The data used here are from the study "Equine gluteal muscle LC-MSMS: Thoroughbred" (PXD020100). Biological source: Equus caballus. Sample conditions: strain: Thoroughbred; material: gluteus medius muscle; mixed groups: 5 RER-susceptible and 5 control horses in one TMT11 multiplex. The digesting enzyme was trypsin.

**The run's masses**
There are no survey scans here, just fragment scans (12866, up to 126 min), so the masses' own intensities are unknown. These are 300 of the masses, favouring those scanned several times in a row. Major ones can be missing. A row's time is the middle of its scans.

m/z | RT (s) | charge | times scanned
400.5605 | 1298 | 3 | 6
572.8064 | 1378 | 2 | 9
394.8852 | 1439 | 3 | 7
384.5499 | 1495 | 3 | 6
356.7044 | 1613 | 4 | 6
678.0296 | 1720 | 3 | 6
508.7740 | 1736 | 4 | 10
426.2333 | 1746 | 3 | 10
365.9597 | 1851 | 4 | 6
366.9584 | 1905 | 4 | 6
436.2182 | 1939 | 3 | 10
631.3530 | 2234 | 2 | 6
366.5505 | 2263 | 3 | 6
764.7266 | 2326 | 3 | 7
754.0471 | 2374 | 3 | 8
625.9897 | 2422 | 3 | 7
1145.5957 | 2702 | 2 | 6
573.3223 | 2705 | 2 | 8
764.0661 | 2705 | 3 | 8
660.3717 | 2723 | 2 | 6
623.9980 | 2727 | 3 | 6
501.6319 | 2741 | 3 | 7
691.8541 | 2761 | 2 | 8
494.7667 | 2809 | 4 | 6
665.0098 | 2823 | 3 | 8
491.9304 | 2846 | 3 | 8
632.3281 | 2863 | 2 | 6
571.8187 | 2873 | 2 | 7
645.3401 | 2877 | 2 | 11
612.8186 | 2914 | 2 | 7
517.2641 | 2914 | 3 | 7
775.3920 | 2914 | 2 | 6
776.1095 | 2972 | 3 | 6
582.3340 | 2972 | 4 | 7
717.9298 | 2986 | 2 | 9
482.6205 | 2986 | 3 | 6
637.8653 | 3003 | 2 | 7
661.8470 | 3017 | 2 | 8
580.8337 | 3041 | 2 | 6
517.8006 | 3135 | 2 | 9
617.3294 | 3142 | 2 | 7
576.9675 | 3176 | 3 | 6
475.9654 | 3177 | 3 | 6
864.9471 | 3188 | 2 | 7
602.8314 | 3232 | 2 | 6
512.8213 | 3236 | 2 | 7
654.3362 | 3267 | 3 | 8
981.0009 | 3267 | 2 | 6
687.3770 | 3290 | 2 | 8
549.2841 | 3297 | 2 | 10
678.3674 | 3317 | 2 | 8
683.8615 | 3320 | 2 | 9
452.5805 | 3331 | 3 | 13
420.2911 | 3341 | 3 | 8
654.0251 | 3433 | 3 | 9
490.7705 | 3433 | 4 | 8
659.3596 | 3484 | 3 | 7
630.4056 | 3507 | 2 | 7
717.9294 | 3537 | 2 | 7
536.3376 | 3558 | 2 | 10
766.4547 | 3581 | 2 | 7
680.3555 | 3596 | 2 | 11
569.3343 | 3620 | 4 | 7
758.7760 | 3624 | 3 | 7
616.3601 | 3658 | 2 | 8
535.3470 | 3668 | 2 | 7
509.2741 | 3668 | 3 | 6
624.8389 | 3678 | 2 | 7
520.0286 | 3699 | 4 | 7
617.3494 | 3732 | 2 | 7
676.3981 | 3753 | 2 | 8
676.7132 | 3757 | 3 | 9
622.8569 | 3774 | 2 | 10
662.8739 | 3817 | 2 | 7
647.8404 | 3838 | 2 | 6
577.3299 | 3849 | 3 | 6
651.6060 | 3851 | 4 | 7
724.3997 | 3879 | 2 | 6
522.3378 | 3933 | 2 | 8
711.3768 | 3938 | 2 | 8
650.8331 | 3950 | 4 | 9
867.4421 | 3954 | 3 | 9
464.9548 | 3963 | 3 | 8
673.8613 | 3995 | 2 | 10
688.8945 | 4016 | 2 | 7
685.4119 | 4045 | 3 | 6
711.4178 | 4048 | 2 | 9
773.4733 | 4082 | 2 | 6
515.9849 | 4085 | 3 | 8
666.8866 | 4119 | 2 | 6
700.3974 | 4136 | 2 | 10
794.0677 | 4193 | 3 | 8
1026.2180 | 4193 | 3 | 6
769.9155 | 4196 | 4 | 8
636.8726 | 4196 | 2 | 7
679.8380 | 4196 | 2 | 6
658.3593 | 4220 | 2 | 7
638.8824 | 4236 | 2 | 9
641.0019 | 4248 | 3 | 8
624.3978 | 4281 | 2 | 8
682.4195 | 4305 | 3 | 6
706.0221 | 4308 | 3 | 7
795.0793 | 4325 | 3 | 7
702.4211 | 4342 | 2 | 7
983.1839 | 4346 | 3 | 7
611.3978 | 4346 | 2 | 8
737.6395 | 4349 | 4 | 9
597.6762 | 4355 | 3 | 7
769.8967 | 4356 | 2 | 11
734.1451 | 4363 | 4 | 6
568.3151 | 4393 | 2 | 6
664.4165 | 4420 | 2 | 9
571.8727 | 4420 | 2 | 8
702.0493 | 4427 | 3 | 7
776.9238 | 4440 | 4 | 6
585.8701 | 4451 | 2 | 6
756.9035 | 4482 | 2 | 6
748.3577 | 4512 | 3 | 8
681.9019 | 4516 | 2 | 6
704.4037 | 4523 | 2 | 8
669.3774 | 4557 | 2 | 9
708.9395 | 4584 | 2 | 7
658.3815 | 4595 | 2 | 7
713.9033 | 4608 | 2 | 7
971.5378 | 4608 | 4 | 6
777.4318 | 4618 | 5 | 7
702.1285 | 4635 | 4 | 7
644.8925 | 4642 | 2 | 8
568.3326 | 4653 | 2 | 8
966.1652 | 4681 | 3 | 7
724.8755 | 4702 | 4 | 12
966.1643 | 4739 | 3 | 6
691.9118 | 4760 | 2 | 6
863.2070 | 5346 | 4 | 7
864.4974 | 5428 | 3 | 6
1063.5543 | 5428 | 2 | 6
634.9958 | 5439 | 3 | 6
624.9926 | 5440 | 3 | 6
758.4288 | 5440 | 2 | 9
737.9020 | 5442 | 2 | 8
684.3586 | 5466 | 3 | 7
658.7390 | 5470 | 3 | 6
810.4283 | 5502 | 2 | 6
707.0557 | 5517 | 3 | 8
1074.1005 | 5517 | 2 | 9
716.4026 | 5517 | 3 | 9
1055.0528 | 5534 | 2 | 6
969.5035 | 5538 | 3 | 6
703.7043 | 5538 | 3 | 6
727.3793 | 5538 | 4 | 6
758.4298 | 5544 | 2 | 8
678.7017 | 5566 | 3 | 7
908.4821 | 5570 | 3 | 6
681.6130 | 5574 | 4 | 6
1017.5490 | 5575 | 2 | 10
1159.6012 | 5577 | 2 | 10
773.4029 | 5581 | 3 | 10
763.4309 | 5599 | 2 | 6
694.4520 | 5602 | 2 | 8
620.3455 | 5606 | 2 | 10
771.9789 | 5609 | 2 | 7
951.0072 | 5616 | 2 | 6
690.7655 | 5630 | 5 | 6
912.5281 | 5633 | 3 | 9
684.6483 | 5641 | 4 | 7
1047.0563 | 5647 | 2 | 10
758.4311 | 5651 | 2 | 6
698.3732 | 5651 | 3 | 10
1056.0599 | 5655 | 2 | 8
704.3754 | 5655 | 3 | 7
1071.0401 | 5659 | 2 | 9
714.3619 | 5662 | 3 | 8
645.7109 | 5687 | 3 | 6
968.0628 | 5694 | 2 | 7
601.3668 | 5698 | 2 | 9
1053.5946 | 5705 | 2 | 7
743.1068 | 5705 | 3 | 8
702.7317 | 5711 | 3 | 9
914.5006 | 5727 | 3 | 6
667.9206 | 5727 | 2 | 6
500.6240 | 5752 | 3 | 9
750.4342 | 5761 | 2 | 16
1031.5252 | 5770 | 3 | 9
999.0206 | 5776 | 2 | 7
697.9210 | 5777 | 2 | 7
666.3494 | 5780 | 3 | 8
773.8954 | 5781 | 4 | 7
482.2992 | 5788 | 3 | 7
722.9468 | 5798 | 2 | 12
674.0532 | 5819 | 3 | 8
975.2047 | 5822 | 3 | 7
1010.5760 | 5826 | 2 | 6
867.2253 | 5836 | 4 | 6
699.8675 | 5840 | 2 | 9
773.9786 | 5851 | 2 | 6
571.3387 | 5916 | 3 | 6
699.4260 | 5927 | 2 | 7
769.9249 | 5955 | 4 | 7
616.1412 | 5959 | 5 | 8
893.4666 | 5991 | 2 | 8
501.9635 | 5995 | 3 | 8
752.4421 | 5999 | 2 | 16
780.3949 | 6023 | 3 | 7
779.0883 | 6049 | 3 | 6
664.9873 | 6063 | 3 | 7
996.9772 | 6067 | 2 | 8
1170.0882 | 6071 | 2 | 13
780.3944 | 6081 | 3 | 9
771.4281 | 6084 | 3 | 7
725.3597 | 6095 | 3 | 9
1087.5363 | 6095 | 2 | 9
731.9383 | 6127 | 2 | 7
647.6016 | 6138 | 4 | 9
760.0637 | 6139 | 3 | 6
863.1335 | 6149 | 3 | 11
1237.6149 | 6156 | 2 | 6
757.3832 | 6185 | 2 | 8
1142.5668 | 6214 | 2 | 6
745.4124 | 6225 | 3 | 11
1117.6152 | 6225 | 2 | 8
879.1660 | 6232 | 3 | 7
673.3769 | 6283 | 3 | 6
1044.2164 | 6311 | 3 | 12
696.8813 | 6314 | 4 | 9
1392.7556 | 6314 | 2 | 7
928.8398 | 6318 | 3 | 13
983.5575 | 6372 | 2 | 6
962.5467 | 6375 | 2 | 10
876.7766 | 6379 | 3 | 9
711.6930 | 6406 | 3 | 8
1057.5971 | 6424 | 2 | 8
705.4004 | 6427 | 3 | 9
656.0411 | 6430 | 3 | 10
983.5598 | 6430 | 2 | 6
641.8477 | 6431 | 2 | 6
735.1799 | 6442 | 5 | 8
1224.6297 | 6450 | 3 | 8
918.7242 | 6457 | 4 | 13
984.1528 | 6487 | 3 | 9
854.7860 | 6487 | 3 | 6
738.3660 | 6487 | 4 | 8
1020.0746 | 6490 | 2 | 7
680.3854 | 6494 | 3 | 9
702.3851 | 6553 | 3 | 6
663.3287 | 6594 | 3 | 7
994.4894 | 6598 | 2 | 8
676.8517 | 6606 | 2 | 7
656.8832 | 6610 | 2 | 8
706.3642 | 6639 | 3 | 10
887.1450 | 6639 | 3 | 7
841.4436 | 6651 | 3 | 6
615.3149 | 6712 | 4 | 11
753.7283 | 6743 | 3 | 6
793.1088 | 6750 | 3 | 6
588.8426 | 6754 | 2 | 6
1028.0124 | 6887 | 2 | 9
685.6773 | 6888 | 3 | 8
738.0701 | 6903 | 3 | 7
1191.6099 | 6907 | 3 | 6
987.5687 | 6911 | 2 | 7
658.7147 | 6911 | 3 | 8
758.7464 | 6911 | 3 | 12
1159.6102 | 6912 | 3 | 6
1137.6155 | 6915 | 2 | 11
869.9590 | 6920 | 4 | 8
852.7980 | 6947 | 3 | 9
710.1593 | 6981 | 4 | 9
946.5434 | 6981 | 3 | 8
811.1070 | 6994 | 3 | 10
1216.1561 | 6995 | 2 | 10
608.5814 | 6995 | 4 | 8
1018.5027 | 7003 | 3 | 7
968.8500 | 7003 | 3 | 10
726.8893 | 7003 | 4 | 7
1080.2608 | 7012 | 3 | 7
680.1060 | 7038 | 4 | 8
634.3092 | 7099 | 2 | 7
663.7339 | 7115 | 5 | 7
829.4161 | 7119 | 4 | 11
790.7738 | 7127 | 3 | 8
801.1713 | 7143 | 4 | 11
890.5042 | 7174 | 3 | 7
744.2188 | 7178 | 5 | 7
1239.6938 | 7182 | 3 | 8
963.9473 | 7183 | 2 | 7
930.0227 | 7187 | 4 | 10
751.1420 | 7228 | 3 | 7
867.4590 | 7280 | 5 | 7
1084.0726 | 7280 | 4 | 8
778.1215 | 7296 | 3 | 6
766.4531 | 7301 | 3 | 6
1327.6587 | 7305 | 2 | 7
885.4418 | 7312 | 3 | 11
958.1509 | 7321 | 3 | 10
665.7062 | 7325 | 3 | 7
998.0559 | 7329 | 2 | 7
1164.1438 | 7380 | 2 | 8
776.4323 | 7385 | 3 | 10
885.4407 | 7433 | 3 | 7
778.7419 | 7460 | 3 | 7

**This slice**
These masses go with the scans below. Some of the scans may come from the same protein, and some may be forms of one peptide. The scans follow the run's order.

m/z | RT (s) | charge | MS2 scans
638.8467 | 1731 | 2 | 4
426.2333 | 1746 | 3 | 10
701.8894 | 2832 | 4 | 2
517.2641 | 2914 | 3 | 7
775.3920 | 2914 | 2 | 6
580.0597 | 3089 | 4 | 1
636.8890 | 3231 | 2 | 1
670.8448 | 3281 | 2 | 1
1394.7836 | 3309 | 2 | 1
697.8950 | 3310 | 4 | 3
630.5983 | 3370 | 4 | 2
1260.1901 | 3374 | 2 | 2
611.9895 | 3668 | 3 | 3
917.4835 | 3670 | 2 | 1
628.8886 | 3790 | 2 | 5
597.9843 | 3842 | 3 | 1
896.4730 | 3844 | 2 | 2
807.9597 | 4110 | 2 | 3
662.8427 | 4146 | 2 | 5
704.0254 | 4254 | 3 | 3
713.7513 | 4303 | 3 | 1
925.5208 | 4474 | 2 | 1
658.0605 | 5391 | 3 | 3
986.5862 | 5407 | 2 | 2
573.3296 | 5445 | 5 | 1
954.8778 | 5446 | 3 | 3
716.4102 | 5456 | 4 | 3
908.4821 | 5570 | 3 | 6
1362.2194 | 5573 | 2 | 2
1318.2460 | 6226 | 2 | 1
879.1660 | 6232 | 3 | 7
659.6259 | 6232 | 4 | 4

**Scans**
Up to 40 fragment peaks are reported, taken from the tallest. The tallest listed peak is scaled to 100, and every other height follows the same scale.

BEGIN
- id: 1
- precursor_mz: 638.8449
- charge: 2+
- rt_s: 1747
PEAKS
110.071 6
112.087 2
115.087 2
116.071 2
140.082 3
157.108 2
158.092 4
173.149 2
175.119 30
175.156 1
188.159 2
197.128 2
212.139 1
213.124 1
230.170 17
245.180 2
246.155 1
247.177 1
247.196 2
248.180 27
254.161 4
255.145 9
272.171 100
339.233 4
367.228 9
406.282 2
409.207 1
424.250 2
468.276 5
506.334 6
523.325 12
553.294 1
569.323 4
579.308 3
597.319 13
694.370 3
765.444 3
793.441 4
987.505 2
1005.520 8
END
Suggested sequence: (+229.16)-HTEPVPDPR
Conf.: high
Protein: Calcium-transporting ATPase (ATP2A1, A0A5F5PZQ9)
Peak annotations:
- Imm-H, 110.071
- Imm-R-NH3, 112.087
- y1-H2O, 157.108
- y1-NH3, 158.092
- y1, 175.119
- int. PV, 197.128
- whole tag, 230.170
- y2-H2O, 254.161
- y2-NH3, 255.145
- y2, 272.171
- a1, 339.233
- b1, 367.228
- int. PVPD, 409.207
- b2, 468.276
- a3, 569.323
- b3-H2O, 579.308
- b3, 597.319
- b4, 694.370
- a5, 765.444
- b5, 793.441
- b7-H2O, 987.505
- b7, 1005.520

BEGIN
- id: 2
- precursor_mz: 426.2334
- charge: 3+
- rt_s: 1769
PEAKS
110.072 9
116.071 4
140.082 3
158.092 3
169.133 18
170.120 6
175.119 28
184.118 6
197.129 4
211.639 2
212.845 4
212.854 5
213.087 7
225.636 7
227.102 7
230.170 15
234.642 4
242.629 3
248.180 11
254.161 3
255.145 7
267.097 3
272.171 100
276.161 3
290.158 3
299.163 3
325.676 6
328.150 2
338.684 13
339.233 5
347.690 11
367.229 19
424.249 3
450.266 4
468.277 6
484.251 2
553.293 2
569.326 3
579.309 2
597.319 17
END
Same neutral mass as scan 1, in a different charge state and at about the same time. The peaks in common include that scan's b1, b2, b3, y1 and y2.
Suggested sequence: (+229.16)-HTEPVPDPR
Conf.: high
Protein: Calcium-transporting ATPase (ATP2A1, A0A5F5PZQ9)
Peak annotations:
- Imm-H, 110.072
- y1-NH3, 158.092
- int. PV-CO, 169.133
- y1, 175.119
- b1++, 184.118
- int. PV, 197.129
- int. PD, 213.087
- b2-H2O++, 225.636
- int. EP, 227.102
- whole tag, 230.170
- b2++, 234.642
- y4++, 242.629
- y2-H2O, 254.161
- y2-NH3, 255.145
- y2, 272.171
- b3-H2O++, 290.158
- b3++, 299.163
- int. TEP, 328.150
- b4-H2O++, 338.684
- a1, 339.233
- b4++, 347.690
- b1, 367.229
- b2-H2O, 450.266
- b2, 468.277
- y4, 484.251
- a3, 569.326
- b3-H2O, 579.309
- b3, 597.319

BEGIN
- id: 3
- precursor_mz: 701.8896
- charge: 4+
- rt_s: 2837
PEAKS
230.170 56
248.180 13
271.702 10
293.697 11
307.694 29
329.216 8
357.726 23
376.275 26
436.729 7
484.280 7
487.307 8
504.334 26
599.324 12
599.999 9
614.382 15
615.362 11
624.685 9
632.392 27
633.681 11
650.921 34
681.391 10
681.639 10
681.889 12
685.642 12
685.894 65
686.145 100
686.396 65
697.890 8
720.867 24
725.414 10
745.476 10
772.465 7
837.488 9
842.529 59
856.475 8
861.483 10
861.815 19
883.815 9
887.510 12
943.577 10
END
Suggested sequence: (+229.16)-IRDQM(+15.99)AATEQDK(+229.16)TPLQQK(+229.16)
Conf.: high
Protein: Calcium-transporting ATPase (ATP2A1, A0A5F5PZQ9)
Peak annotations:
- whole tag, 230.170
- b3++, 307.694
- y1, 376.275
- b5-NH3++, 436.729
- y2-NH3, 487.307
- y2, 504.334
- b3, 614.382
- y3-NH3, 615.362
- y3, 632.392
- y7++, 650.921
- precursor-CH4SO++++, 685.894
- precursor-CH4SO++++ iso1, 686.145
- precursor-CH4SO++++ iso2, 686.396
- b4-NH3, 725.414
- y4, 745.476
- y9++, 772.465
- y5, 842.529
- y11++, 887.510
- y6, 943.577

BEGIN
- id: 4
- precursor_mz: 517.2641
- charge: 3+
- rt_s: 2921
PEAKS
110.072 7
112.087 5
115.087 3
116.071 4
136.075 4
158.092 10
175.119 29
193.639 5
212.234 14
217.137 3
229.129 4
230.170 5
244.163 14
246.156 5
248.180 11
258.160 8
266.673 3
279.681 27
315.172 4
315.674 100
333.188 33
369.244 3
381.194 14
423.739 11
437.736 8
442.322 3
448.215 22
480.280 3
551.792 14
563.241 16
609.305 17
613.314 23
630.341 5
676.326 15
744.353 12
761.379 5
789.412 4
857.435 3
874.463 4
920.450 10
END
Suggested sequence: (+229.16)-REDMILDDSAR
Conf.: high
Protein: Calcium-transporting ATPase (ATP2A1, A0A5F5PZQ9)
Peak annotations:
- Imm-R-NH3, 112.087
- y1-NH3, 158.092
- y1, 175.119
- b1++, 193.639
- y2-NH3, 229.129
- whole tag, 230.170
- y2, 246.156
- b2++, 258.160
- b3++, 315.674
- y3, 333.188
- b4++, 381.194
- b5++, 437.736
- y4, 448.215
- b7++, 551.792
- y5, 563.241
- b8++, 609.305
- b3-NH3, 613.314
- b3, 630.341
- y6, 676.326
- b4-NH3, 744.353
- b4, 761.379
- y7, 789.412
- b5-NH3, 857.435
- b5, 874.463
- y8, 920.450

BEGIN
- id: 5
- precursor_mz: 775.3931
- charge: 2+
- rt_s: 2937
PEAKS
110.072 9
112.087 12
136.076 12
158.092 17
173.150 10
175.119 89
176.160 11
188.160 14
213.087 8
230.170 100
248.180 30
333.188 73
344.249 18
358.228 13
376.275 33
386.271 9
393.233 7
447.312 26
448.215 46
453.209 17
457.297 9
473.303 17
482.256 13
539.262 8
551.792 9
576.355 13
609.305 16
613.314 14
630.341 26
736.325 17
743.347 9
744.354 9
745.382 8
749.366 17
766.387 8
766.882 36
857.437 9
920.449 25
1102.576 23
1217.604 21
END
The same neutral mass as scan 4, in a different charge state and at about the same time. Shared peaks include scan 4's b3, b7++, b8++, y1, y3, y4 and y8.
Suggested sequence: (+229.16)-REDMILDDSAR
Conf.: high
Protein: Calcium-transporting ATPase (ATP2A1, A0A5F5PZQ9)
Peak annotations:
- Imm-R-NH3, 112.087
- y1-NH3, 158.092
- y1, 175.119
- whole tag, 230.170
- y3, 333.188
- b1, 386.271
- y4, 448.215
- b7++, 551.792
- b8++, 609.305
- b3-NH3, 613.314
- b3, 630.341
- b4-NH3, 744.354
- precursor-H2O++, 766.387
- precursor-NH3++, 766.882
- b5-NH3, 857.437
- y8, 920.449
- b7, 1102.576
- b8, 1217.604

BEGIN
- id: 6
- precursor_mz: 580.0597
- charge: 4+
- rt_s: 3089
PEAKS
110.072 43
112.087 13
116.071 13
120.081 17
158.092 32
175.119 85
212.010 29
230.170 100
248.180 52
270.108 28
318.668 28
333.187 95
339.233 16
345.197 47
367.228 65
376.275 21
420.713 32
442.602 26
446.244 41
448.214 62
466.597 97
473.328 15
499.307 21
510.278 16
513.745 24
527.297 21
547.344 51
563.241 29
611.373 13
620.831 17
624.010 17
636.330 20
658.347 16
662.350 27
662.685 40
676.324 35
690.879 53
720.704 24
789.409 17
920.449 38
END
Compared with scan 5, this peptide measures about 767.44 Da heavier. Recurring here: scan 5's y1, y3, y4 and y8.
Suggested sequence: (+229.16)-DTPPK(+229.16)REDMILDDSAR
Conf.: high
Protein: Calcium-transporting ATPase (ATP2A1, A0A5F5PZQ9)
Peak annotations:
- Imm-R-NH3, 112.087
- y1-NH3, 158.092
- y1, 175.119
- whole tag, 230.170
- y3, 333.187
- b1, 345.197
- b2, 446.244
- y4, 448.214
- b8+++, 466.597
- b5++, 499.307
- b9+++, 510.278
- y5, 563.241
- b12+++, 624.010
- y15+++, 658.347
- b13+++, 662.350
- b13+++ iso1, 662.685
- y6, 676.324
- b8-NH3++, 690.879
- y7, 789.409
- y8, 920.449

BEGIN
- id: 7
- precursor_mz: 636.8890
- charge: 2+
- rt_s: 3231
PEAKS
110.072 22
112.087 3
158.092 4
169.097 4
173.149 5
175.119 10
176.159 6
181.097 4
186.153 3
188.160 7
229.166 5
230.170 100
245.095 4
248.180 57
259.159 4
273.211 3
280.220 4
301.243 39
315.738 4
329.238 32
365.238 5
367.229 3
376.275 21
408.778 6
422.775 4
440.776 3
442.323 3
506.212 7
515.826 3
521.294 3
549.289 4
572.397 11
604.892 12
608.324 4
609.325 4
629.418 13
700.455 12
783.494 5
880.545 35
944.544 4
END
Suggested sequence: (+229.16)-VPM(+15.99)AGPVK(+229.16)
Conf.: high
Protein: Calcium-transporting ATPase (ATP2A1, A0A5F5PZQ9)
Peak annotations:
- whole tag, 230.170
- a1, 301.243
- b1, 329.238
- y1, 376.275
- y3, 572.397
- precursor-CH4SO++, 604.892
- y4, 629.418
- y5, 700.455
- y6-CH4SO, 783.494
- y7-CH4SO, 880.545
- y7, 944.544

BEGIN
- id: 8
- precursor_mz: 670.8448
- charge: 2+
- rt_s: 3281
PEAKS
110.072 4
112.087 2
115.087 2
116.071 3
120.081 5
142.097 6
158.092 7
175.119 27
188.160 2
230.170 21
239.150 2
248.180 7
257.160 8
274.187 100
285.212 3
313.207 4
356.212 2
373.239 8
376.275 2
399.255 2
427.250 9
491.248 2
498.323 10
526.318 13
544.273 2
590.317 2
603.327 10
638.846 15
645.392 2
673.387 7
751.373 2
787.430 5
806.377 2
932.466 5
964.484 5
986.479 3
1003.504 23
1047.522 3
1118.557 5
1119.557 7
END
Suggested sequence: (+229.16)-M(+15.99)NVFNTDVR
Conf.: high
Protein: Calcium-transporting ATPase (ATP2A1, A0A5F5PZQ9)
Peak annotations:
- Imm-R-NH3, 112.087
- Imm-F, 120.081
- y1-NH3, 158.092
- y1, 175.119
- whole tag, 230.170
- y2-NH3, 257.160
- y2, 274.187
- b2-CH4SO, 427.250
- b2, 491.248
- b3-CH4SO, 526.318
- b3, 590.317
- precursor-CH4SO++, 638.846
- b4-CH4SO, 673.387
- y6, 751.373
- b5-CH4SO, 787.430
- y8, 964.484
- b7-CH4SO, 1003.504

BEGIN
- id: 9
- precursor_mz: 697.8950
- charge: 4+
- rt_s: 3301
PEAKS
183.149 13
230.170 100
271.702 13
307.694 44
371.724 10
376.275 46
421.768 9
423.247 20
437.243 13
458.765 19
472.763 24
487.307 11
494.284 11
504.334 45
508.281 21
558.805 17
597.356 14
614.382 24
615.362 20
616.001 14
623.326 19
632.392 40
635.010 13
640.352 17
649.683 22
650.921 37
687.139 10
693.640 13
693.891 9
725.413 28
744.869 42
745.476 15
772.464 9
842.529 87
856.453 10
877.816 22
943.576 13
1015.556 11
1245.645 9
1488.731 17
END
Against scan 3, the neutral mass is about 15.98 Da lighter. Recurring here: scan 3's y1, y2, y3, y4, y5, y6, y7++ and y9++.
Suggested sequence: (+229.16)-IRDQMAATEQDK(+229.16)TPLQQK(+229.16)
Conf.: high
Protein: Calcium-transporting ATPase (ATP2A1, A0A5F5PZQ9)
Peak annotations:
- whole tag, 230.170
- b3++, 307.694
- b4++, 371.724
- y1, 376.275
- y5++, 421.768
- b5++, 437.243
- b6++, 472.763
- y2-NH3, 487.307
- y2, 504.334
- b7++, 508.281
- b8++, 558.805
- b3-NH3, 597.356
- b3, 614.382
- y3-NH3, 615.362
- b12+++, 616.001
- b9++, 623.326
- y3, 632.392
- b13+++, 649.683
- y7++, 650.921
- precursor-NH3++++, 693.640
- precursor-NH3++++ iso1, 693.891
- b4-NH3, 725.413
- b11++, 744.869
- y4, 745.476
- y9++, 772.464
- y5, 842.529
- b5-NH3, 856.453
- y6, 943.576
- b7, 1015.556
- b9, 1245.645
- b11, 1488.731

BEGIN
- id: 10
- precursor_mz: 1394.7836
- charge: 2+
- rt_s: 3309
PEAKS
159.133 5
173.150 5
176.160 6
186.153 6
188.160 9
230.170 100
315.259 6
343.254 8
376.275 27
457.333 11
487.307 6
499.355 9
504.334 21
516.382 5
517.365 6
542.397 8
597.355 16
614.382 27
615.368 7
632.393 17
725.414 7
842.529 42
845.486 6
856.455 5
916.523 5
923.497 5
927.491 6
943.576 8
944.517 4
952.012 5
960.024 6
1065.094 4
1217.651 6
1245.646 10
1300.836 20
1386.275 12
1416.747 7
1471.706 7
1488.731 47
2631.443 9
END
The same neutral mass as scan 9, at another charge and at about the same time. Recurring here: scan 9's b3, b9, b11, y1, y2, y3, y5 and y6.
Suggested sequence: (+229.16)-IRDQMAATEQDK(+229.16)TPLQQK(+229.16)
Conf.: high
Protein: Calcium-transporting ATPase (ATP2A1, A0A5F5PZQ9)
Peak annotations:
- whole tag, 230.170
- a1, 315.259
- b1, 343.254
- y1, 376.275
- y2-NH3, 487.307
- b2, 499.355
- y2, 504.334
- b3-NH3, 597.355
- b3, 614.382
- y3-NH3, 615.368
- y3, 632.393
- b4-NH3, 725.414
- y5, 842.529
- b5-NH3, 856.455
- a6, 916.523
- b12++, 923.497
- b6-NH3, 927.491
- y6, 943.576
- b6, 944.517
- a9, 1217.651
- b9, 1245.646
- y7, 1300.836
- precursor-NH3++, 1386.275
- b11-NH3, 1471.706
- b11, 1488.731

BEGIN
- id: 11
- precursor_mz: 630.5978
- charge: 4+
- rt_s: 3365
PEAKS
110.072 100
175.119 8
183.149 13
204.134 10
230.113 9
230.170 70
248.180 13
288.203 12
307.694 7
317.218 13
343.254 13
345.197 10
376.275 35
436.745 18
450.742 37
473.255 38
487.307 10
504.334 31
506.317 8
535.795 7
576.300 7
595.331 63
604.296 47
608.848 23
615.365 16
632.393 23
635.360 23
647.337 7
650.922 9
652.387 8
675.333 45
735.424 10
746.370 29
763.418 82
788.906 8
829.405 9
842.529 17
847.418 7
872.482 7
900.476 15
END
Compared with scan 9, the neutral mass is about 269.19 Da lighter. Shared peaks include scan 9's y1, y2, y3, y5 and y7++. Shifted by that mass: that scan's b3 to 345.197 (b1 here), b7 to 746.370 (b5 here).
Suggested sequence: (+229.16)-DQMAATEQDK(+229.16)TPLQQK(+229.16)
Conf.: high
Protein: Calcium-transporting ATPase (ATP2A1, A0A5F5PZQ9)
Peak annotations:
- whole tag, 230.170
- b1, 345.197
- y1, 376.275
- b2, 473.255
- y2-NH3, 487.307
- y2, 504.334
- a3, 576.300
- b3, 604.296
- y3-NH3, 615.365
- y3, 632.393
- a4, 647.337
- y7++, 650.922
- b4, 675.333
- b5, 746.370
- b10++, 788.906
- b6-H2O, 829.405
- y5, 842.529
- b6, 847.418

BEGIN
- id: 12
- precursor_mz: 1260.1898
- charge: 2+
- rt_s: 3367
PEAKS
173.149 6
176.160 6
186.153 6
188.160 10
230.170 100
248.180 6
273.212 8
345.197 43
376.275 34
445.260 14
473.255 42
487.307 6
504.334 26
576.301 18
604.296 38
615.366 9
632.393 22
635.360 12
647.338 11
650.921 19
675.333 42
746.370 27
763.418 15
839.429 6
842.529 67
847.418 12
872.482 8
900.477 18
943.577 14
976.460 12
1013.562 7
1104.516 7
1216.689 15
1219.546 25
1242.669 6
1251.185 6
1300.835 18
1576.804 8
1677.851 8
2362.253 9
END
Same neutral mass as scan 11, at another charge and at about the same time. The peaks in common include that scan's b3, b4, b5, b6, y1, y2, y3 and y5.
Suggested sequence: (+229.16)-DQMAATEQDK(+229.16)TPLQQK(+229.16)
Conf.: high
Protein: Calcium-transporting ATPase (ATP2A1, A0A5F5PZQ9)
Peak annotations:
- whole tag, 230.170
- b1, 345.197
- y1, 376.275
- a2, 445.260
- b2, 473.255
- y2-NH3, 487.307
- y2, 504.334
- a3, 576.301
- b3, 604.296
- y3-NH3, 615.366
- y3, 632.393
- a4, 647.338
- b4, 675.333
- b5, 746.370
- b11++, 839.429
- y5, 842.529
- b6, 847.418
- y6, 943.577
- b7, 976.460
- b8, 1104.516
- b9, 1219.546
- precursor-H2O++, 1251.185
- y7, 1300.835
- b10, 1576.804
- b11, 1677.851

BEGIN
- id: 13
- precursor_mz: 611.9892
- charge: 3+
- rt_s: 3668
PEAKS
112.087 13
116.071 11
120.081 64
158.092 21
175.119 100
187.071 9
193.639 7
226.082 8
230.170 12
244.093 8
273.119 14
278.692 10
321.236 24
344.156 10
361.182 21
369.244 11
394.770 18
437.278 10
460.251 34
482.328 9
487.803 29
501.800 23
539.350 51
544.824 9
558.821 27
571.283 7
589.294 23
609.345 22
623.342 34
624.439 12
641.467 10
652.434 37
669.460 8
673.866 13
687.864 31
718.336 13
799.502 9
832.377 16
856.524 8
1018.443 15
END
Suggested sequence: (+229.16)-RIGIFGENEEVADR
Conf.: high
Protein: Calcium-transporting ATPase (ATP2A1, A0A5F5PZQ9)
Peak annotations:
- Imm-R-NH3, 112.087
- Imm-F, 120.081
- y1-NH3, 158.092
- y1, 175.119
- int. GE, 187.071
- b1++, 193.639
- int. EN-H2O, 226.082
- whole tag, 230.170
- int. EN, 244.093
- y2-NH3, 273.119
- b3++, 278.692
- y3-NH3, 344.156
- y3, 361.182
- b6++, 437.278
- y4, 460.251
- b2-NH3, 482.328
- b7++, 501.800
- b3-NH3, 539.350
- b8++, 558.821
- y5-H2O, 571.283
- y5, 589.294
- b9++, 623.342
- a4, 641.467
- b4-NH3, 652.434
- b4, 669.460
- b10++, 687.864
- y6, 718.336
- b5-NH3, 799.502
- y7, 832.377
- b6-NH3, 856.524
- y9, 1018.443

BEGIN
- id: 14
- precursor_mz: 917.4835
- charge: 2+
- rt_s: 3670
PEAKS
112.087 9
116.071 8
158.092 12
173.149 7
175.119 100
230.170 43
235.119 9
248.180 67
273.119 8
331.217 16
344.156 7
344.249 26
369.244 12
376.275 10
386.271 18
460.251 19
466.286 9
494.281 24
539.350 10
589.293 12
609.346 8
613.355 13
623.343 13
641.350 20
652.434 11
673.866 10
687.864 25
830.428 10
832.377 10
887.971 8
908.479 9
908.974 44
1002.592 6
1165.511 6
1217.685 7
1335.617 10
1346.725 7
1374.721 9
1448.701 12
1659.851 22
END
The same neutral mass as scan 13, at another charge and at about the same time. Shared peaks include that scan's b9++, b10++, y1, y4, y5 and y7.
Suggested sequence: (+229.16)-RIGIFGENEEVADR
Conf.: high
Protein: Calcium-transporting ATPase (ATP2A1, A0A5F5PZQ9)
Peak annotations:
- Imm-R-NH3, 112.087
- y1-NH3, 158.092
- y1, 175.119
- whole tag, 230.170
- y2-NH3, 273.119
- y3-NH3, 344.156
- b1, 386.271
- y4, 460.251
- b3-NH3, 539.350
- y5, 589.293
- b9++, 623.343
- b4-NH3, 652.434
- b10++, 687.864
- b13++, 830.428
- y7, 832.377
- precursor-H2O++, 908.479
- precursor-NH3++, 908.974
- b7, 1002.592
- y10, 1165.511
- y12, 1335.617
- a10, 1346.725
- b10, 1374.721
- y13, 1448.701
- b13, 1659.851

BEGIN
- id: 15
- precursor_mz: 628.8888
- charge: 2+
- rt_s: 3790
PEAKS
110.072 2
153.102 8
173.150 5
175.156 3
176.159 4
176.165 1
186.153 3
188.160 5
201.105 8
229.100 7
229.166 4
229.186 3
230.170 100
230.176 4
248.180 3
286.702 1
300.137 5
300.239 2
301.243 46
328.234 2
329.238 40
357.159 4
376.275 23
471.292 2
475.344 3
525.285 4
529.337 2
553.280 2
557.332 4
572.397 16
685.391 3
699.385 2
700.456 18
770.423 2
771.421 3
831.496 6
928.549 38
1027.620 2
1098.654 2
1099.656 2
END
Against scan 7, the neutral mass is about 16.00 Da lighter. Shared peaks include scan 7's b1, y1, y3 and y5. Shifted by that mass: that scan's y7 to 928.549.
Suggested sequence: (+229.16)-VPMAGPVK(+229.16)
Conf.: high
Protein: Calcium-transporting ATPase (ATP2A1, A0A5F5PZQ9)
Peak annotations:
- int. PM-CO, 201.105
- int. PM, 229.100
- whole tag, 230.170
- int. PMA, 300.137
- a1, 301.243
- b1, 329.238
- int. PMAG, 357.159
- y1, 376.275
- y2, 475.344
- a3, 529.337
- int. PMAGPV, 553.280
- b3, 557.332
- y3, 572.397
- b5, 685.391
- y5, 700.456
- y6, 831.496
- y7, 928.549

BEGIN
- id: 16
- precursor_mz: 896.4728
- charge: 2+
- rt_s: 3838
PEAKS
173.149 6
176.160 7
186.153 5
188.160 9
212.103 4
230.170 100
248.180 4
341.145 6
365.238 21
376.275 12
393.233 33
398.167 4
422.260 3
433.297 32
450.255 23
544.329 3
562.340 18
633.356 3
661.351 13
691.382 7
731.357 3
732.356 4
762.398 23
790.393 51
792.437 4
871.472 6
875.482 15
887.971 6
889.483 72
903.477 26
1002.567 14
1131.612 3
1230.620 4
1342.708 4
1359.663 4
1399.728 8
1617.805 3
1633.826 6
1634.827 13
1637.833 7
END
Suggested sequence: (+229.16)-YGPNELPTEEGK(+229.16)
Conf.: high
Protein: Calcium-transporting ATPase (ATP2A1, A0A5F5PZQ9)
Peak annotations:
- int. PN, 212.103
- whole tag, 230.170
- int. PNE, 341.145
- a1, 365.238
- y1, 376.275
- b1, 393.233
- int. GPNE, 398.167
- a2, 422.260
- y2, 433.297
- b2, 450.255
- y3-H2O, 544.329
- y3, 562.340
- a4, 633.356
- b4, 661.351
- y4, 691.382
- a5, 762.398
- b5, 790.393
- y5, 792.437
- y6-H2O, 871.472
- a6, 875.482
- precursor-NH3++, 887.971
- y6, 889.483
- b6, 903.477
- y7, 1002.567
- y8, 1131.612
- b9, 1230.620
- y10, 1342.708
- b10, 1359.663
- y11, 1399.728

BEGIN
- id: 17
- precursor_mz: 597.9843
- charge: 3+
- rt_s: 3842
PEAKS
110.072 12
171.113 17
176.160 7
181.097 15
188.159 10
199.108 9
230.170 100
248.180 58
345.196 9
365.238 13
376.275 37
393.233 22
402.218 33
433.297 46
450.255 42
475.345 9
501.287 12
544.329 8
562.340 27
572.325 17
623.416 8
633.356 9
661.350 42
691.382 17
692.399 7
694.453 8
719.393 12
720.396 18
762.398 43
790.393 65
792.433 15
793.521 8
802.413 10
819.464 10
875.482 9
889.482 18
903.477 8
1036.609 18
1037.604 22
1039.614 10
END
The same neutral mass as scan 16, at another charge and at about the same time. Recurring here: that scan's b5, b6, y1, y2, y3, y4, y5 and y6.
Suggested sequence: (+229.16)-YGPNELPTEEGK(+229.16)
Conf.: high
Protein: Calcium-transporting ATPase (ATP2A1, A0A5F5PZQ9)
Peak annotations:
- int. PT-CO, 171.113
- int. PT-H2O, 181.097
- int. PT, 199.108
- whole tag, 230.170
- a1, 365.238
- y1, 376.275
- b1, 393.233
- y2, 433.297
- b2, 450.255
- y3-H2O, 544.329
- y3, 562.340
- a4, 633.356
- b4, 661.350
- y4, 691.382
- a5, 762.398
- b5, 790.393
- y5, 792.433
- a6, 875.482
- y6, 889.482
- b6, 903.477

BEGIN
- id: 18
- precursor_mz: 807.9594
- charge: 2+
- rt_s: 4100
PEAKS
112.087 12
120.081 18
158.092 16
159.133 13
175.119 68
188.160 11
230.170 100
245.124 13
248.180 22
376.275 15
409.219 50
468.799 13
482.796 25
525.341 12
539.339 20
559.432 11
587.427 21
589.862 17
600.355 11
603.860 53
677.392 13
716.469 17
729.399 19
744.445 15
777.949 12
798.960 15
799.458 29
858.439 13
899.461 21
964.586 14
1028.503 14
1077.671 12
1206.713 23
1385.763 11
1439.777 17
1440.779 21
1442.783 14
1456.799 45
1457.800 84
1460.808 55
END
Suggested sequence: (+229.16)-K(+229.16)EFTLEFSR
Conf.: high
Protein: Calcium-transporting ATPase (ATP2A1, A0A5F5PZQ9)
Peak annotations:
- Imm-R-NH3, 112.087
- Imm-F, 120.081
- y1-NH3, 158.092
- y1, 175.119
- whole tag, 230.170
- y2-NH3, 245.124
- y3, 409.219
- b4++, 482.796
- b5++, 539.339
- a1, 559.432
- b1, 587.427
- b6++, 603.860
- b7++, 677.392
- b2, 716.469
- precursor-H2O++, 798.960
- precursor-NH3++, 799.458
- y7, 899.461
- b4, 964.586
- y8, 1028.503
- b5, 1077.671
- b6, 1206.713

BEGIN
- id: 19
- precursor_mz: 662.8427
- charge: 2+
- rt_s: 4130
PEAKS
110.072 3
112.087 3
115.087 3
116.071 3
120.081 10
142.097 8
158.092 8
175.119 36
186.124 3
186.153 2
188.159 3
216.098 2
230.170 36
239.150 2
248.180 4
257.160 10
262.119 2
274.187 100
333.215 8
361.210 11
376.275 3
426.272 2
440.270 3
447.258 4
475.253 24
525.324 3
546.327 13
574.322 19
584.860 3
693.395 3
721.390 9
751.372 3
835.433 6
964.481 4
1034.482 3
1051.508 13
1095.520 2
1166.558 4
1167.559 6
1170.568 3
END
Relative to scan 8, this peptide measures about 16.00 Da lighter. Recurring here: scan 8's y1, y2, y6 and y8. Shifted by that mass: scan 8's b2 to 475.253, b3 to 574.322.
Suggested sequence: (+229.16)-MNVFNTDVR
Conf.: high
Protein: Calcium-transporting ATPase (ATP2A1, A0A5F5PZQ9)
Peak annotations:
- Imm-R-NH3, 112.087
- Imm-F, 120.081
- y1-NH3, 158.092
- y1, 175.119
- int. NT, 216.098
- whole tag, 230.170
- y2-NH3, 257.160
- int. FN, 262.119
- y2, 274.187
- a1, 333.215
- b1, 361.210
- a2, 447.258
- b2, 475.253
- a3, 546.327
- b3, 574.322
- a4, 693.395
- b4, 721.390
- y6, 751.372
- b5, 835.433
- y8, 964.481
- b7-NH3, 1034.482
- b7, 1051.508

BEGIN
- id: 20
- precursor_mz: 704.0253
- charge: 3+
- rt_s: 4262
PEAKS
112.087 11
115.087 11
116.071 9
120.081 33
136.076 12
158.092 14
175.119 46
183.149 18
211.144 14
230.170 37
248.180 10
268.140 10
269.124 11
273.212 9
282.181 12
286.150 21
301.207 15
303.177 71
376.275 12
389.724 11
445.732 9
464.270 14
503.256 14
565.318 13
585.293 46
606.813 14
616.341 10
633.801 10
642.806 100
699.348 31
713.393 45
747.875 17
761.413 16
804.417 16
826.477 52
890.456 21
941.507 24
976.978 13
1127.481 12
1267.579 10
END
Suggested sequence: (+229.16)-AYTGREFDDLPLAEQR
Conf.: high
Protein: Calcium-transporting ATPase (ATP2A1, A0A5F5PZQ9)
Peak annotations:
- Imm-R-NH3, 112.087
- Imm-F, 120.081
- Imm-Y, 136.076
- y1-NH3, 158.092
- y1, 175.119
- int. LP-CO, 183.149
- int. LP, 211.144
- whole tag, 230.170
- a1, 273.212
- int. PLA, 282.181
- y2-NH3, 286.150
- b1, 301.207
- y2, 303.177
- b5++, 389.724
- b6-NH3++, 445.732
- b2, 464.270
- y4, 503.256
- b3, 565.318
- b8++, 585.293
- y5, 616.341
- b9-H2O++, 633.801
- b9++, 642.806
- b10++, 699.348
- y6, 713.393
- b11++, 747.875
- b5-NH3, 761.413
- b12++, 804.417
- y7, 826.477
- b6-NH3, 890.456
- y8, 941.507
- b9-NH3, 1267.579

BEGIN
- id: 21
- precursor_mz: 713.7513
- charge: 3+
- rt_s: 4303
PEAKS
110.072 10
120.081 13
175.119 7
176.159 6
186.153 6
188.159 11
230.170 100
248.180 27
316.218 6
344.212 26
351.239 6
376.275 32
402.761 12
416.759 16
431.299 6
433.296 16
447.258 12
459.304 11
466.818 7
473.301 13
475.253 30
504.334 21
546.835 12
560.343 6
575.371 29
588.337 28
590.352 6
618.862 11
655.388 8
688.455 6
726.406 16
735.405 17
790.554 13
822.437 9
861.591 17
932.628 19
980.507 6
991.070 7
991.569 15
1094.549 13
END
Suggested sequence: (+229.16)-K(+229.16)NMLFSGTNIAAGK(+229.16)
Conf.: high
Protein: Calcium-transporting ATPase (ATP2A1, A0A5F5PZQ9)
Peak annotations:
- Imm-F, 120.081
- whole tag, 230.170
- b2++, 351.239
- y1, 376.275
- b3++, 416.759
- y2, 433.296
- b4++, 473.301
- y3, 504.334
- b5++, 546.835
- y4, 575.371
- b6++, 590.352
- b7++, 618.862
- y5, 688.455
- b9++, 726.406

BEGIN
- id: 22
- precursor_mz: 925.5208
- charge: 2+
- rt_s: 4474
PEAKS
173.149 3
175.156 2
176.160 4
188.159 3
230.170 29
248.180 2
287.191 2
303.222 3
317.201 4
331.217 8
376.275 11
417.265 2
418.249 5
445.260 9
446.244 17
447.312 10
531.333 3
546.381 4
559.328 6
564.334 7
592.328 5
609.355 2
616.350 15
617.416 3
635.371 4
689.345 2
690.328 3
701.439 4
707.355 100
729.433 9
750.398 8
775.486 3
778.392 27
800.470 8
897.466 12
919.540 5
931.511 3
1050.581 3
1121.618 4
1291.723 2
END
Suggested sequence: (+229.16)-SEIGIAMGSGTAVAK(+229.16)
Conf.: high
Protein: a variant or close relative of Calcium-transporting ATPase (ATP2A1, A0A5F5PZQ9)
Peak annotations:
- whole tag, 230.170
- b1, 317.201
- y1, 376.275
- a2, 418.249
- b2, 446.244
- y2, 447.312
- a3, 531.333
- y3, 546.381
- b3, 559.328
- b4, 616.350
- y4, 617.416
- y5-NH3, 701.439
- b5, 729.433
- y6, 775.486
- b6, 800.470
- y8, 919.540
- b7, 931.511
- y9, 1050.581
- y10, 1121.618
- y12, 1291.723

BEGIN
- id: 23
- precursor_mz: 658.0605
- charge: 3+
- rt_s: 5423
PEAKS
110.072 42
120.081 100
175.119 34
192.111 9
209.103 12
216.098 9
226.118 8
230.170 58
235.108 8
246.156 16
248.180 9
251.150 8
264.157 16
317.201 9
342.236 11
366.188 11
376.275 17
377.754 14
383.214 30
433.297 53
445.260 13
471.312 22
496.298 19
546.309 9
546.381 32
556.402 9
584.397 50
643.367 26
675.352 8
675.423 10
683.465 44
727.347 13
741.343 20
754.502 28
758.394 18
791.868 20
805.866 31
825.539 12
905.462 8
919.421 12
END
Suggested sequence: (+229.16)-ALGIVAATGVNTEIGK(+229.16)
Conf.: high
Protein: Calcium-transporting ATPase (ATP2A1, A0A5F5PZQ9)
Peak annotations:
- whole tag, 230.170
- y1, 376.275
- y2, 433.297
- b3, 471.312
- y3, 546.381
- a4, 556.402
- b4, 584.397
- y4, 675.423
- b5, 683.465
- b6, 754.502
- b7, 825.539

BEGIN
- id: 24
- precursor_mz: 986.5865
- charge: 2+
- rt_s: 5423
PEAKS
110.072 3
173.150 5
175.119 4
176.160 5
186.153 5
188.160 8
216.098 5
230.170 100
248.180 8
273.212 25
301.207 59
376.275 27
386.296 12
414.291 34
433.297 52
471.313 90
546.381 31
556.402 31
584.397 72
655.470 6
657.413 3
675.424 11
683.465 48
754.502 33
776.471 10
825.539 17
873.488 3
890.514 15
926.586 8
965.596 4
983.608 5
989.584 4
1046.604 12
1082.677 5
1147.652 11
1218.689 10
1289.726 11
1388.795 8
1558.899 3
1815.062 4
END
Same neutral mass as scan 23, at another charge and at about the same time. Shared peaks include scan 23's b4, b5, b6, b7, y1, y2, y3 and y4.
Suggested sequence: (+229.16)-ALGIVAATGVNTEIGK(+229.16)
Conf.: high
Protein: Calcium-transporting ATPase (ATP2A1, A0A5F5PZQ9)
Peak annotations:
- int. NT, 216.098
- whole tag, 230.170
- a1, 273.212
- b1, 301.207
- y1, 376.275
- a2, 386.296
- b2, 414.291
- y2, 433.297
- b3, 471.313
- y3, 546.381
- a4, 556.402
- b4, 584.397
- a5, 655.470
- y4-H2O, 657.413
- y4, 675.424
- b5, 683.465
- b6, 754.502
- y5, 776.471
- b7, 825.539
- y6-NH3, 873.488
- y6, 890.514
- b8, 926.586
- b9-H2O, 965.596
- b9, 983.608
- y7, 989.584
- y8, 1046.604
- b10, 1082.677
- y9, 1147.652
- y10, 1218.689
- y11, 1289.726
- y12, 1388.795
- y14, 1558.899

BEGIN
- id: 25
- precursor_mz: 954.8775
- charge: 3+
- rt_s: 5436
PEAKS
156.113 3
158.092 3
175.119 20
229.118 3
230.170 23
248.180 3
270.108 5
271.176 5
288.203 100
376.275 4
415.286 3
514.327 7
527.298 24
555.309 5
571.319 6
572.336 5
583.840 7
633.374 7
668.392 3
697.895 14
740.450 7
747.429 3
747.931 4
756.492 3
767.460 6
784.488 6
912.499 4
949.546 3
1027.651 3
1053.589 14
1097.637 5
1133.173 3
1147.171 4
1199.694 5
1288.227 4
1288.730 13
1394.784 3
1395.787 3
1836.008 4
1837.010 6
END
Suggested sequence: (+229.16)-ARDIVPGDIVEVAVGDK(+229.16)VPADIR
Conf.: medium
Runners-up: (+229.16)-ARDIVPGDIVEVAVGDK(+229.16)VPADLR - very low
Protein: Calcium-transporting ATPase (ATP2A1, A0A5F5PZQ9)
Peak annotations under the best match:
- y1-NH3, 158.092
- y1, 175.119
- int. DI, 229.118
- whole tag, 230.170
- int. PGD, 270.108
- y2-NH3, 271.176
- y2, 288.203
- y7++, 514.327
- b8++, 527.298
- b3-NH3, 555.309
- y5, 571.319
- b3, 572.336
- b9++, 583.840
- b10++, 633.374
- b4-NH3, 668.392
- b11++, 697.895
- b12++, 747.429
- b12++ iso1, 747.931
- a5, 756.492
- b5-NH3, 767.460
- b5, 784.488
- y7, 1027.651
- b8, 1053.589
- y9, 1199.694
- b21++, 1288.227
- b11, 1394.784
- b11 iso1, 1395.787
- b16, 1836.008
- b16 iso1, 1837.010

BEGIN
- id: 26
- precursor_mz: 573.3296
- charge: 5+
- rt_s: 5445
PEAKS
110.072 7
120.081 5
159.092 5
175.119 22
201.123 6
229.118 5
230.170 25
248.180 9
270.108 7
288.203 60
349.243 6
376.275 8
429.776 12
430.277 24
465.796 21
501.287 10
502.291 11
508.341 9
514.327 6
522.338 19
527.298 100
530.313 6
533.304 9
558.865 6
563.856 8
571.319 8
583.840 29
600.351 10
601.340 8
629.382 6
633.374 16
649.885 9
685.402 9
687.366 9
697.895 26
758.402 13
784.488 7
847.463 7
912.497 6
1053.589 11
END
Suggested sequence: (+229.16)-ARDIVPGDIVEVAVGDK(+229.16)VPADIR
Conf.: medium
Runners-up: (+229.16)-ARDIVPGDIVEVAVGDK(+229.16)VPADLR - very low
Protein: Calcium-transporting ATPase (ATP2A1, A0A5F5PZQ9)
Peak annotations under the best match:
- y1, 175.119
- int. DI-CO, 201.123
- int. DI, 229.118
- whole tag, 230.170
- int. PGD, 270.108
- y2, 288.203
- y7++, 514.327
- b8++, 527.298
- int. GDK(+229.16), 530.313
- y13+++, 533.304
- y5, 571.319
- b9++, 583.840
- y9++, 600.351
- int. VGDK(+229.16), 629.382
- b10++, 633.374
- y10++, 649.885
- y11++, 685.402
- b11++, 697.895
- b5, 784.488
- b8, 1053.589

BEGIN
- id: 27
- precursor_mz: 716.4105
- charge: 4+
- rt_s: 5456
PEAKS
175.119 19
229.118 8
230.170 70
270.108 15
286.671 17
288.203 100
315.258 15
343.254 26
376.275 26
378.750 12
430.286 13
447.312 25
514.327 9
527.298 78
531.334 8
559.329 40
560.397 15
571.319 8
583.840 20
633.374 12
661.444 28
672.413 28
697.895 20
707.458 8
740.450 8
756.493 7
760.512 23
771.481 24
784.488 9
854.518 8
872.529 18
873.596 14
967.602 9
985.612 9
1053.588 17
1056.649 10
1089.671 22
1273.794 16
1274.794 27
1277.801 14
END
Suggested sequence: (+229.16)-ARDIVPGDIVEVAVGDK(+229.16)VPADIR
Conf.: low
Runners-up: (+229.16)-ARDIVPGDIVEVAVGDK(+229.16)VPADLR - very low
Protein: Calcium-transporting ATPase (ATP2A1, A0A5F5PZQ9)
Peak annotations under the best match:
- y1, 175.119
- whole tag, 230.170
- int. PGD, 270.108
- b3++, 286.671
- y2, 288.203
- y7++, 514.327
- b8++, 527.298
- y5, 571.319
- b9++, 583.840
- b10++, 633.374
- b11++, 697.895
- a5, 756.493
- b5, 784.488
- b8, 1053.588
Likely co-fragmented peptide: (+229.16)-LSEIVTLAK(+229.16)/2 at m/z 716.46, with y1 376.275, b2 430.286, y2 447.312, b3 559.329, y3 560.397, y4 661.444, b4 672.413, y5 760.512, b5 771.481, b6 872.529, y6 873.596, b7 985.612, b8 1056.649, y8 1089.671

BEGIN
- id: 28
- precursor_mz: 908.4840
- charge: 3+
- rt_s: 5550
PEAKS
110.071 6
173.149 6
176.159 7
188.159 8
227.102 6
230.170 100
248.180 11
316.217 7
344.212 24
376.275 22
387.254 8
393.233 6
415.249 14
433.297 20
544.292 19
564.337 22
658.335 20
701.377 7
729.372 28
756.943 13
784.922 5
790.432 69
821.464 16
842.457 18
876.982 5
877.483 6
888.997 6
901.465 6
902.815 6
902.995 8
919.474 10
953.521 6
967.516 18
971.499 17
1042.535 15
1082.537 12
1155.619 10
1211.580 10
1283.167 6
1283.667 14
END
Suggested sequence: (+229.16)-NAENAIEALK(+229.16)EYEPEMGK(+229.16)
Conf.: high
Protein: Calcium-transporting ATPase (ATP2A1, A0A5F5PZQ9)
Peak annotations:
- int. EP, 227.102
- whole tag, 230.170
- a1, 316.217
- b1, 344.212
- y1, 376.275
- a2, 387.254
- b2, 415.249
- y2, 433.297
- b3, 544.292
- y3, 564.337
- b4, 658.335
- a5, 701.377
- b5, 729.372
- b10++, 756.943
- y9++, 784.922
- y5, 790.432
- b11++, 821.464
- b6, 842.457
- y11++, 876.982
- y11++ iso1, 877.483
- y6-H2O, 901.465
- precursor-NH3+++, 902.815
- b12++, 902.995
- y6, 919.474
- b13++, 967.516
- b7, 971.499
- b8, 1042.535
- y7, 1082.537
- b9, 1155.619
- y8, 1211.580

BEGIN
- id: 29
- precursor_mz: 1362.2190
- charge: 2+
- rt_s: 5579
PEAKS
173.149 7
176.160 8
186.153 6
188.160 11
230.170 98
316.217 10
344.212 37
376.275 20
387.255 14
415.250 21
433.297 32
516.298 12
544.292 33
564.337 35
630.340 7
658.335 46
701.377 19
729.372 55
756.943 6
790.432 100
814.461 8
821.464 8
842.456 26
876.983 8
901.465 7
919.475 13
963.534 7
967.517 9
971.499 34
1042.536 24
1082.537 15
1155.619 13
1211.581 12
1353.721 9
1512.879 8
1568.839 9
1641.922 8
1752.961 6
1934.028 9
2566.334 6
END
Same neutral mass as scan 28, at another charge and at about the same time. Shared peaks include that scan's y1, y2, y3, y5, y6, y7, y8 and y11++.
Suggested sequence: (+229.16)-NAENAIEALK(+229.16)EYEPEMGK(+229.16)
Conf.: high
Protein: Calcium-transporting ATPase (ATP2A1, A0A5F5PZQ9)
Peak annotations:
- whole tag, 230.170
- a1, 316.217
- b1, 344.212
- y1, 376.275
- a2, 387.255
- b2, 415.250
- y2, 433.297
- a3, 516.298
- b3, 544.292
- y3, 564.337
- a4, 630.340
- b4, 658.335
- a5, 701.377
- b5, 729.372
- b10++, 756.943
- y5, 790.432
- a6, 814.461
- b11++, 821.464
- b6, 842.456
- y11++, 876.983
- y6-H2O, 901.465
- y6, 919.475
- b13++, 967.517
- b7, 971.499
- b8, 1042.536
- y7, 1082.537
- b9, 1155.619
- y8, 1211.581
- precursor-NH3++, 1353.721
- b10, 1512.879
- y9, 1568.839
- b11, 1641.922
- y11, 1752.961
- b13, 1934.028

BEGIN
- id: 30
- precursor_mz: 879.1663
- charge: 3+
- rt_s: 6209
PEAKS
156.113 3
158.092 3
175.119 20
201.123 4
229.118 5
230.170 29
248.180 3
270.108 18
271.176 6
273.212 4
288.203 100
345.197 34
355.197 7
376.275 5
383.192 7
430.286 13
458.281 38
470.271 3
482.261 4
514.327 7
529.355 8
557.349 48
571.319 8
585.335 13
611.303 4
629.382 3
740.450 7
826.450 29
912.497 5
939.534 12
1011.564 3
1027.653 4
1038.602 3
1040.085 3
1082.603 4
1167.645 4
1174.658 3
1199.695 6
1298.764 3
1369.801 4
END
Suggested sequence: (+229.16)-DIVPGDIVEVAVGDK(+229.16)VPADIR
Conf.: medium
Runners-up: (+229.16)-DIVPGDIVEVAVGDK(+229.16)VPADLR - very low
Protein: Calcium-transporting ATPase (ATP2A1, A0A5F5PZQ9)
Peak annotations under the best match:
- y1-NH3, 158.092
- y1, 175.119
- int. DI-CO, 201.123
- int. DI, 229.118
- whole tag, 230.170
- int. PGD, 270.108
- y2-NH3, 271.176
- y2, 288.203
- b1, 345.197
- int. PGDI, 383.192
- a2, 430.286
- b2, 458.281
- int. PGDIV, 482.261
- y7++, 514.327
- a3, 529.355
- b3, 557.349
- y5, 571.319
- int. PGDIVE, 611.303
- int. VGDK(+229.16), 629.382
- b6, 826.450
- b7, 939.534
- y7, 1027.653
- b8, 1038.602
- y18++, 1040.085
- b9, 1167.645
- b19++, 1174.658
- y9, 1199.695
- y10, 1298.764
- y11, 1369.801

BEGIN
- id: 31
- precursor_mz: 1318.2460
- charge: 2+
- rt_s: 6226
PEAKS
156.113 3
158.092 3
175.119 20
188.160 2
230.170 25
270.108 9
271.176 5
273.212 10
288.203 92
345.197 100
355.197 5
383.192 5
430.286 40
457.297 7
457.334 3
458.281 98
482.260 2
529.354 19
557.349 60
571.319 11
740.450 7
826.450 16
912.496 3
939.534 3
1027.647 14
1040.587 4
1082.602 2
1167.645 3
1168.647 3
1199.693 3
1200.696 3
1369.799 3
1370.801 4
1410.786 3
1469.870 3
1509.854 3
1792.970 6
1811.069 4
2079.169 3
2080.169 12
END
Suggested sequence: (+229.16)-DIVPGDIVEVAVGDK(+229.16)VPADIR
Conf.: medium
Runners-up: (+229.16)-DIVPGDIVEVAVGDK(+229.16)VPADLR - very low
Protein: Calcium-transporting ATPase (ATP2A1, A0A5F5PZQ9)
Peak annotations under the best match:
- y1-NH3, 158.092
- y1, 175.119
- whole tag, 230.170
- int. PGD, 270.108
- y2-NH3, 271.176
- y2, 288.203
- b1, 345.197
- int. PGDI, 383.192
- a2, 430.286
- int. K(+229.16)V, 457.334
- b2, 458.281
- int. PGDIV, 482.260
- a3, 529.354
- b3, 557.349
- y5, 571.319
- b6, 826.450
- b7, 939.534
- y7, 1027.647
- b9, 1167.645
- b9 iso1, 1168.647
- y9, 1199.693
- y9 iso1, 1200.696
- y11, 1369.799
- y11 iso1, 1370.801
- y18, 2079.169

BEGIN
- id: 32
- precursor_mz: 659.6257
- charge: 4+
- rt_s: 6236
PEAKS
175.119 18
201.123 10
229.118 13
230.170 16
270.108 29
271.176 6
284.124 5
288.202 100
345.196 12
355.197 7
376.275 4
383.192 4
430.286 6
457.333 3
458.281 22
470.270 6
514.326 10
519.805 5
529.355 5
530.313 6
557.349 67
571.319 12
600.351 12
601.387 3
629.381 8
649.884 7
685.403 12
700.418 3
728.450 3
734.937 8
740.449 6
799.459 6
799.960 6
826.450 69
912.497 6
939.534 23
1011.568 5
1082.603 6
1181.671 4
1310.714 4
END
Suggested sequence: (+229.16)-DIVPGDIVEVAVGDK(+229.16)VPADIR
Conf.: medium
Runners-up: (+229.16)-DIVPGDIVEVAVGDK(+229.16)VPADLR - very low
Protein: Calcium-transporting ATPase (ATP2A1, A0A5F5PZQ9)
Peak annotations under the best match:
- y1, 175.119
- int. DI-CO, 201.123
- int. DI, 229.118
- whole tag, 230.170
- int. PGD, 270.108
- y2-NH3, 271.176
- int. PAD, 284.124
- y2, 288.202
- b1, 345.196
- int. PGDI, 383.192
- a2, 430.286
- int. K(+229.16)V, 457.333
- b2, 458.281
- y7++, 514.326
- a3, 529.355
- int. GDK(+229.16), 530.313
- b3, 557.349
- y5, 571.319
- y9++, 600.351
- int. VGDK(+229.16), 629.381
- y10++, 649.884
- y11++, 685.403
- y12++, 734.937
- y13++, 799.459
- y13++ iso1, 799.960
- b6, 826.450
- b7, 939.534

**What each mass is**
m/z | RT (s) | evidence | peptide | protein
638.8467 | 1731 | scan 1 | (+229.16)-HTEPVPDPR | ATP2A1
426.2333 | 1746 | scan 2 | (+229.16)-HTEPVPDPR | ATP2A1
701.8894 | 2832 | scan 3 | (+229.16)-IRDQM(+15.99)AATEQDK(+229.16)TPLQQK(+229.16) | ATP2A1
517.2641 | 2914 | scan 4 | (+229.16)-REDMILDDSAR | ATP2A1
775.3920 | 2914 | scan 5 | (+229.16)-REDMILDDSAR | ATP2A1
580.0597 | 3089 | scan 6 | (+229.16)-DTPPK(+229.16)REDMILDDSAR | ATP2A1
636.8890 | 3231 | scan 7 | (+229.16)-VPM(+15.99)AGPVK(+229.16) | ATP2A1
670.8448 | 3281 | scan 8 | (+229.16)-M(+15.99)NVFNTDVR | ATP2A1
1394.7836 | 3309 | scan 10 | (+229.16)-IRDQMAATEQDK(+229.16)TPLQQK(+229.16) | ATP2A1
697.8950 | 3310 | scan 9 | (+229.16)-IRDQMAATEQDK(+229.16)TPLQQK(+229.16) | ATP2A1
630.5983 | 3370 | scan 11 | (+229.16)-DQMAATEQDK(+229.16)TPLQQK(+229.16) | ATP2A1
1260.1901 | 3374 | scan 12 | (+229.16)-DQMAATEQDK(+229.16)TPLQQK(+229.16) | ATP2A1
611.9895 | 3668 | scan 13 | (+229.16)-RIGIFGENEEVADR | ATP2A1
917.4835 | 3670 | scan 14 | (+229.16)-RIGIFGENEEVADR | ATP2A1
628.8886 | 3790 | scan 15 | (+229.16)-VPMAGPVK(+229.16) | ATP2A1
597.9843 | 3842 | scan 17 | (+229.16)-YGPNELPTEEGK(+229.16) | ATP2A1
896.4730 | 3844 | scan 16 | (+229.16)-YGPNELPTEEGK(+229.16) | ATP2A1
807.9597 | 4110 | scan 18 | (+229.16)-K(+229.16)EFTLEFSR | ATP2A1
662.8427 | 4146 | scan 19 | (+229.16)-MNVFNTDVR | ATP2A1
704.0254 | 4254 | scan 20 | (+229.16)-AYTGREFDDLPLAEQR | ATP2A1
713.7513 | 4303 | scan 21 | (+229.16)-K(+229.16)NMLFSGTNIAAGK(+229.16) | ATP2A1
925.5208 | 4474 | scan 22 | (+229.16)-SEIGIAMGSGTAVAK(+229.16) | a variant or close relative of ATP2A1
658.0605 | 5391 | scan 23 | (+229.16)-ALGIVAATGVNTEIGK(+229.16) | ATP2A1
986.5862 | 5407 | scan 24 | (+229.16)-ALGIVAATGVNTEIGK(+229.16) | ATP2A1
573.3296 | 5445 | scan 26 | (+229.16)-ARDIVPGDIVEVAVGDK(+229.16)VPADIR (I or L uncertain) | ATP2A1
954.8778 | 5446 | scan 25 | (+229.16)-ARDIVPGDIVEVAVGDK(+229.16)VPADIR (I or L uncertain) | ATP2A1
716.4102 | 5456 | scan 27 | (+229.16)-ARDIVPGDIVEVAVGDK(+229.16)VPADIR (I or L uncertain) | ATP2A1
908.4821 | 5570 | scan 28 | (+229.16)-NAENAIEALK(+229.16)EYEPEMGK(+229.16) | ATP2A1
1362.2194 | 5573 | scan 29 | (+229.16)-NAENAIEALK(+229.16)EYEPEMGK(+229.16) | ATP2A1
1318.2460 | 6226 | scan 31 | (+229.16)-DIVPGDIVEVAVGDK(+229.16)VPADIR (I or L uncertain) | ATP2A1
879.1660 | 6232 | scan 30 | (+229.16)-DIVPGDIVEVAVGDK(+229.16)VPADIR (I or L uncertain) | ATP2A1
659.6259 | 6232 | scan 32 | (+229.16)-DIVPGDIVEVAVGDK(+229.16)VPADIR (I or L uncertain) | ATP2A1

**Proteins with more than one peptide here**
- Scans 1, 2, 3, 4, 5, 6, 7, 8, 9, 10, 11, 12, 13, 14, 15, 16, 17, 18, 19, 20, 21, 22, 23, 24, 25, 26, 27, 28, 29, 30, 31 and 32: 17 peptides of Calcium-transporting ATPase (ATP2A1, A0A5F5PZQ9) or of its close relatives.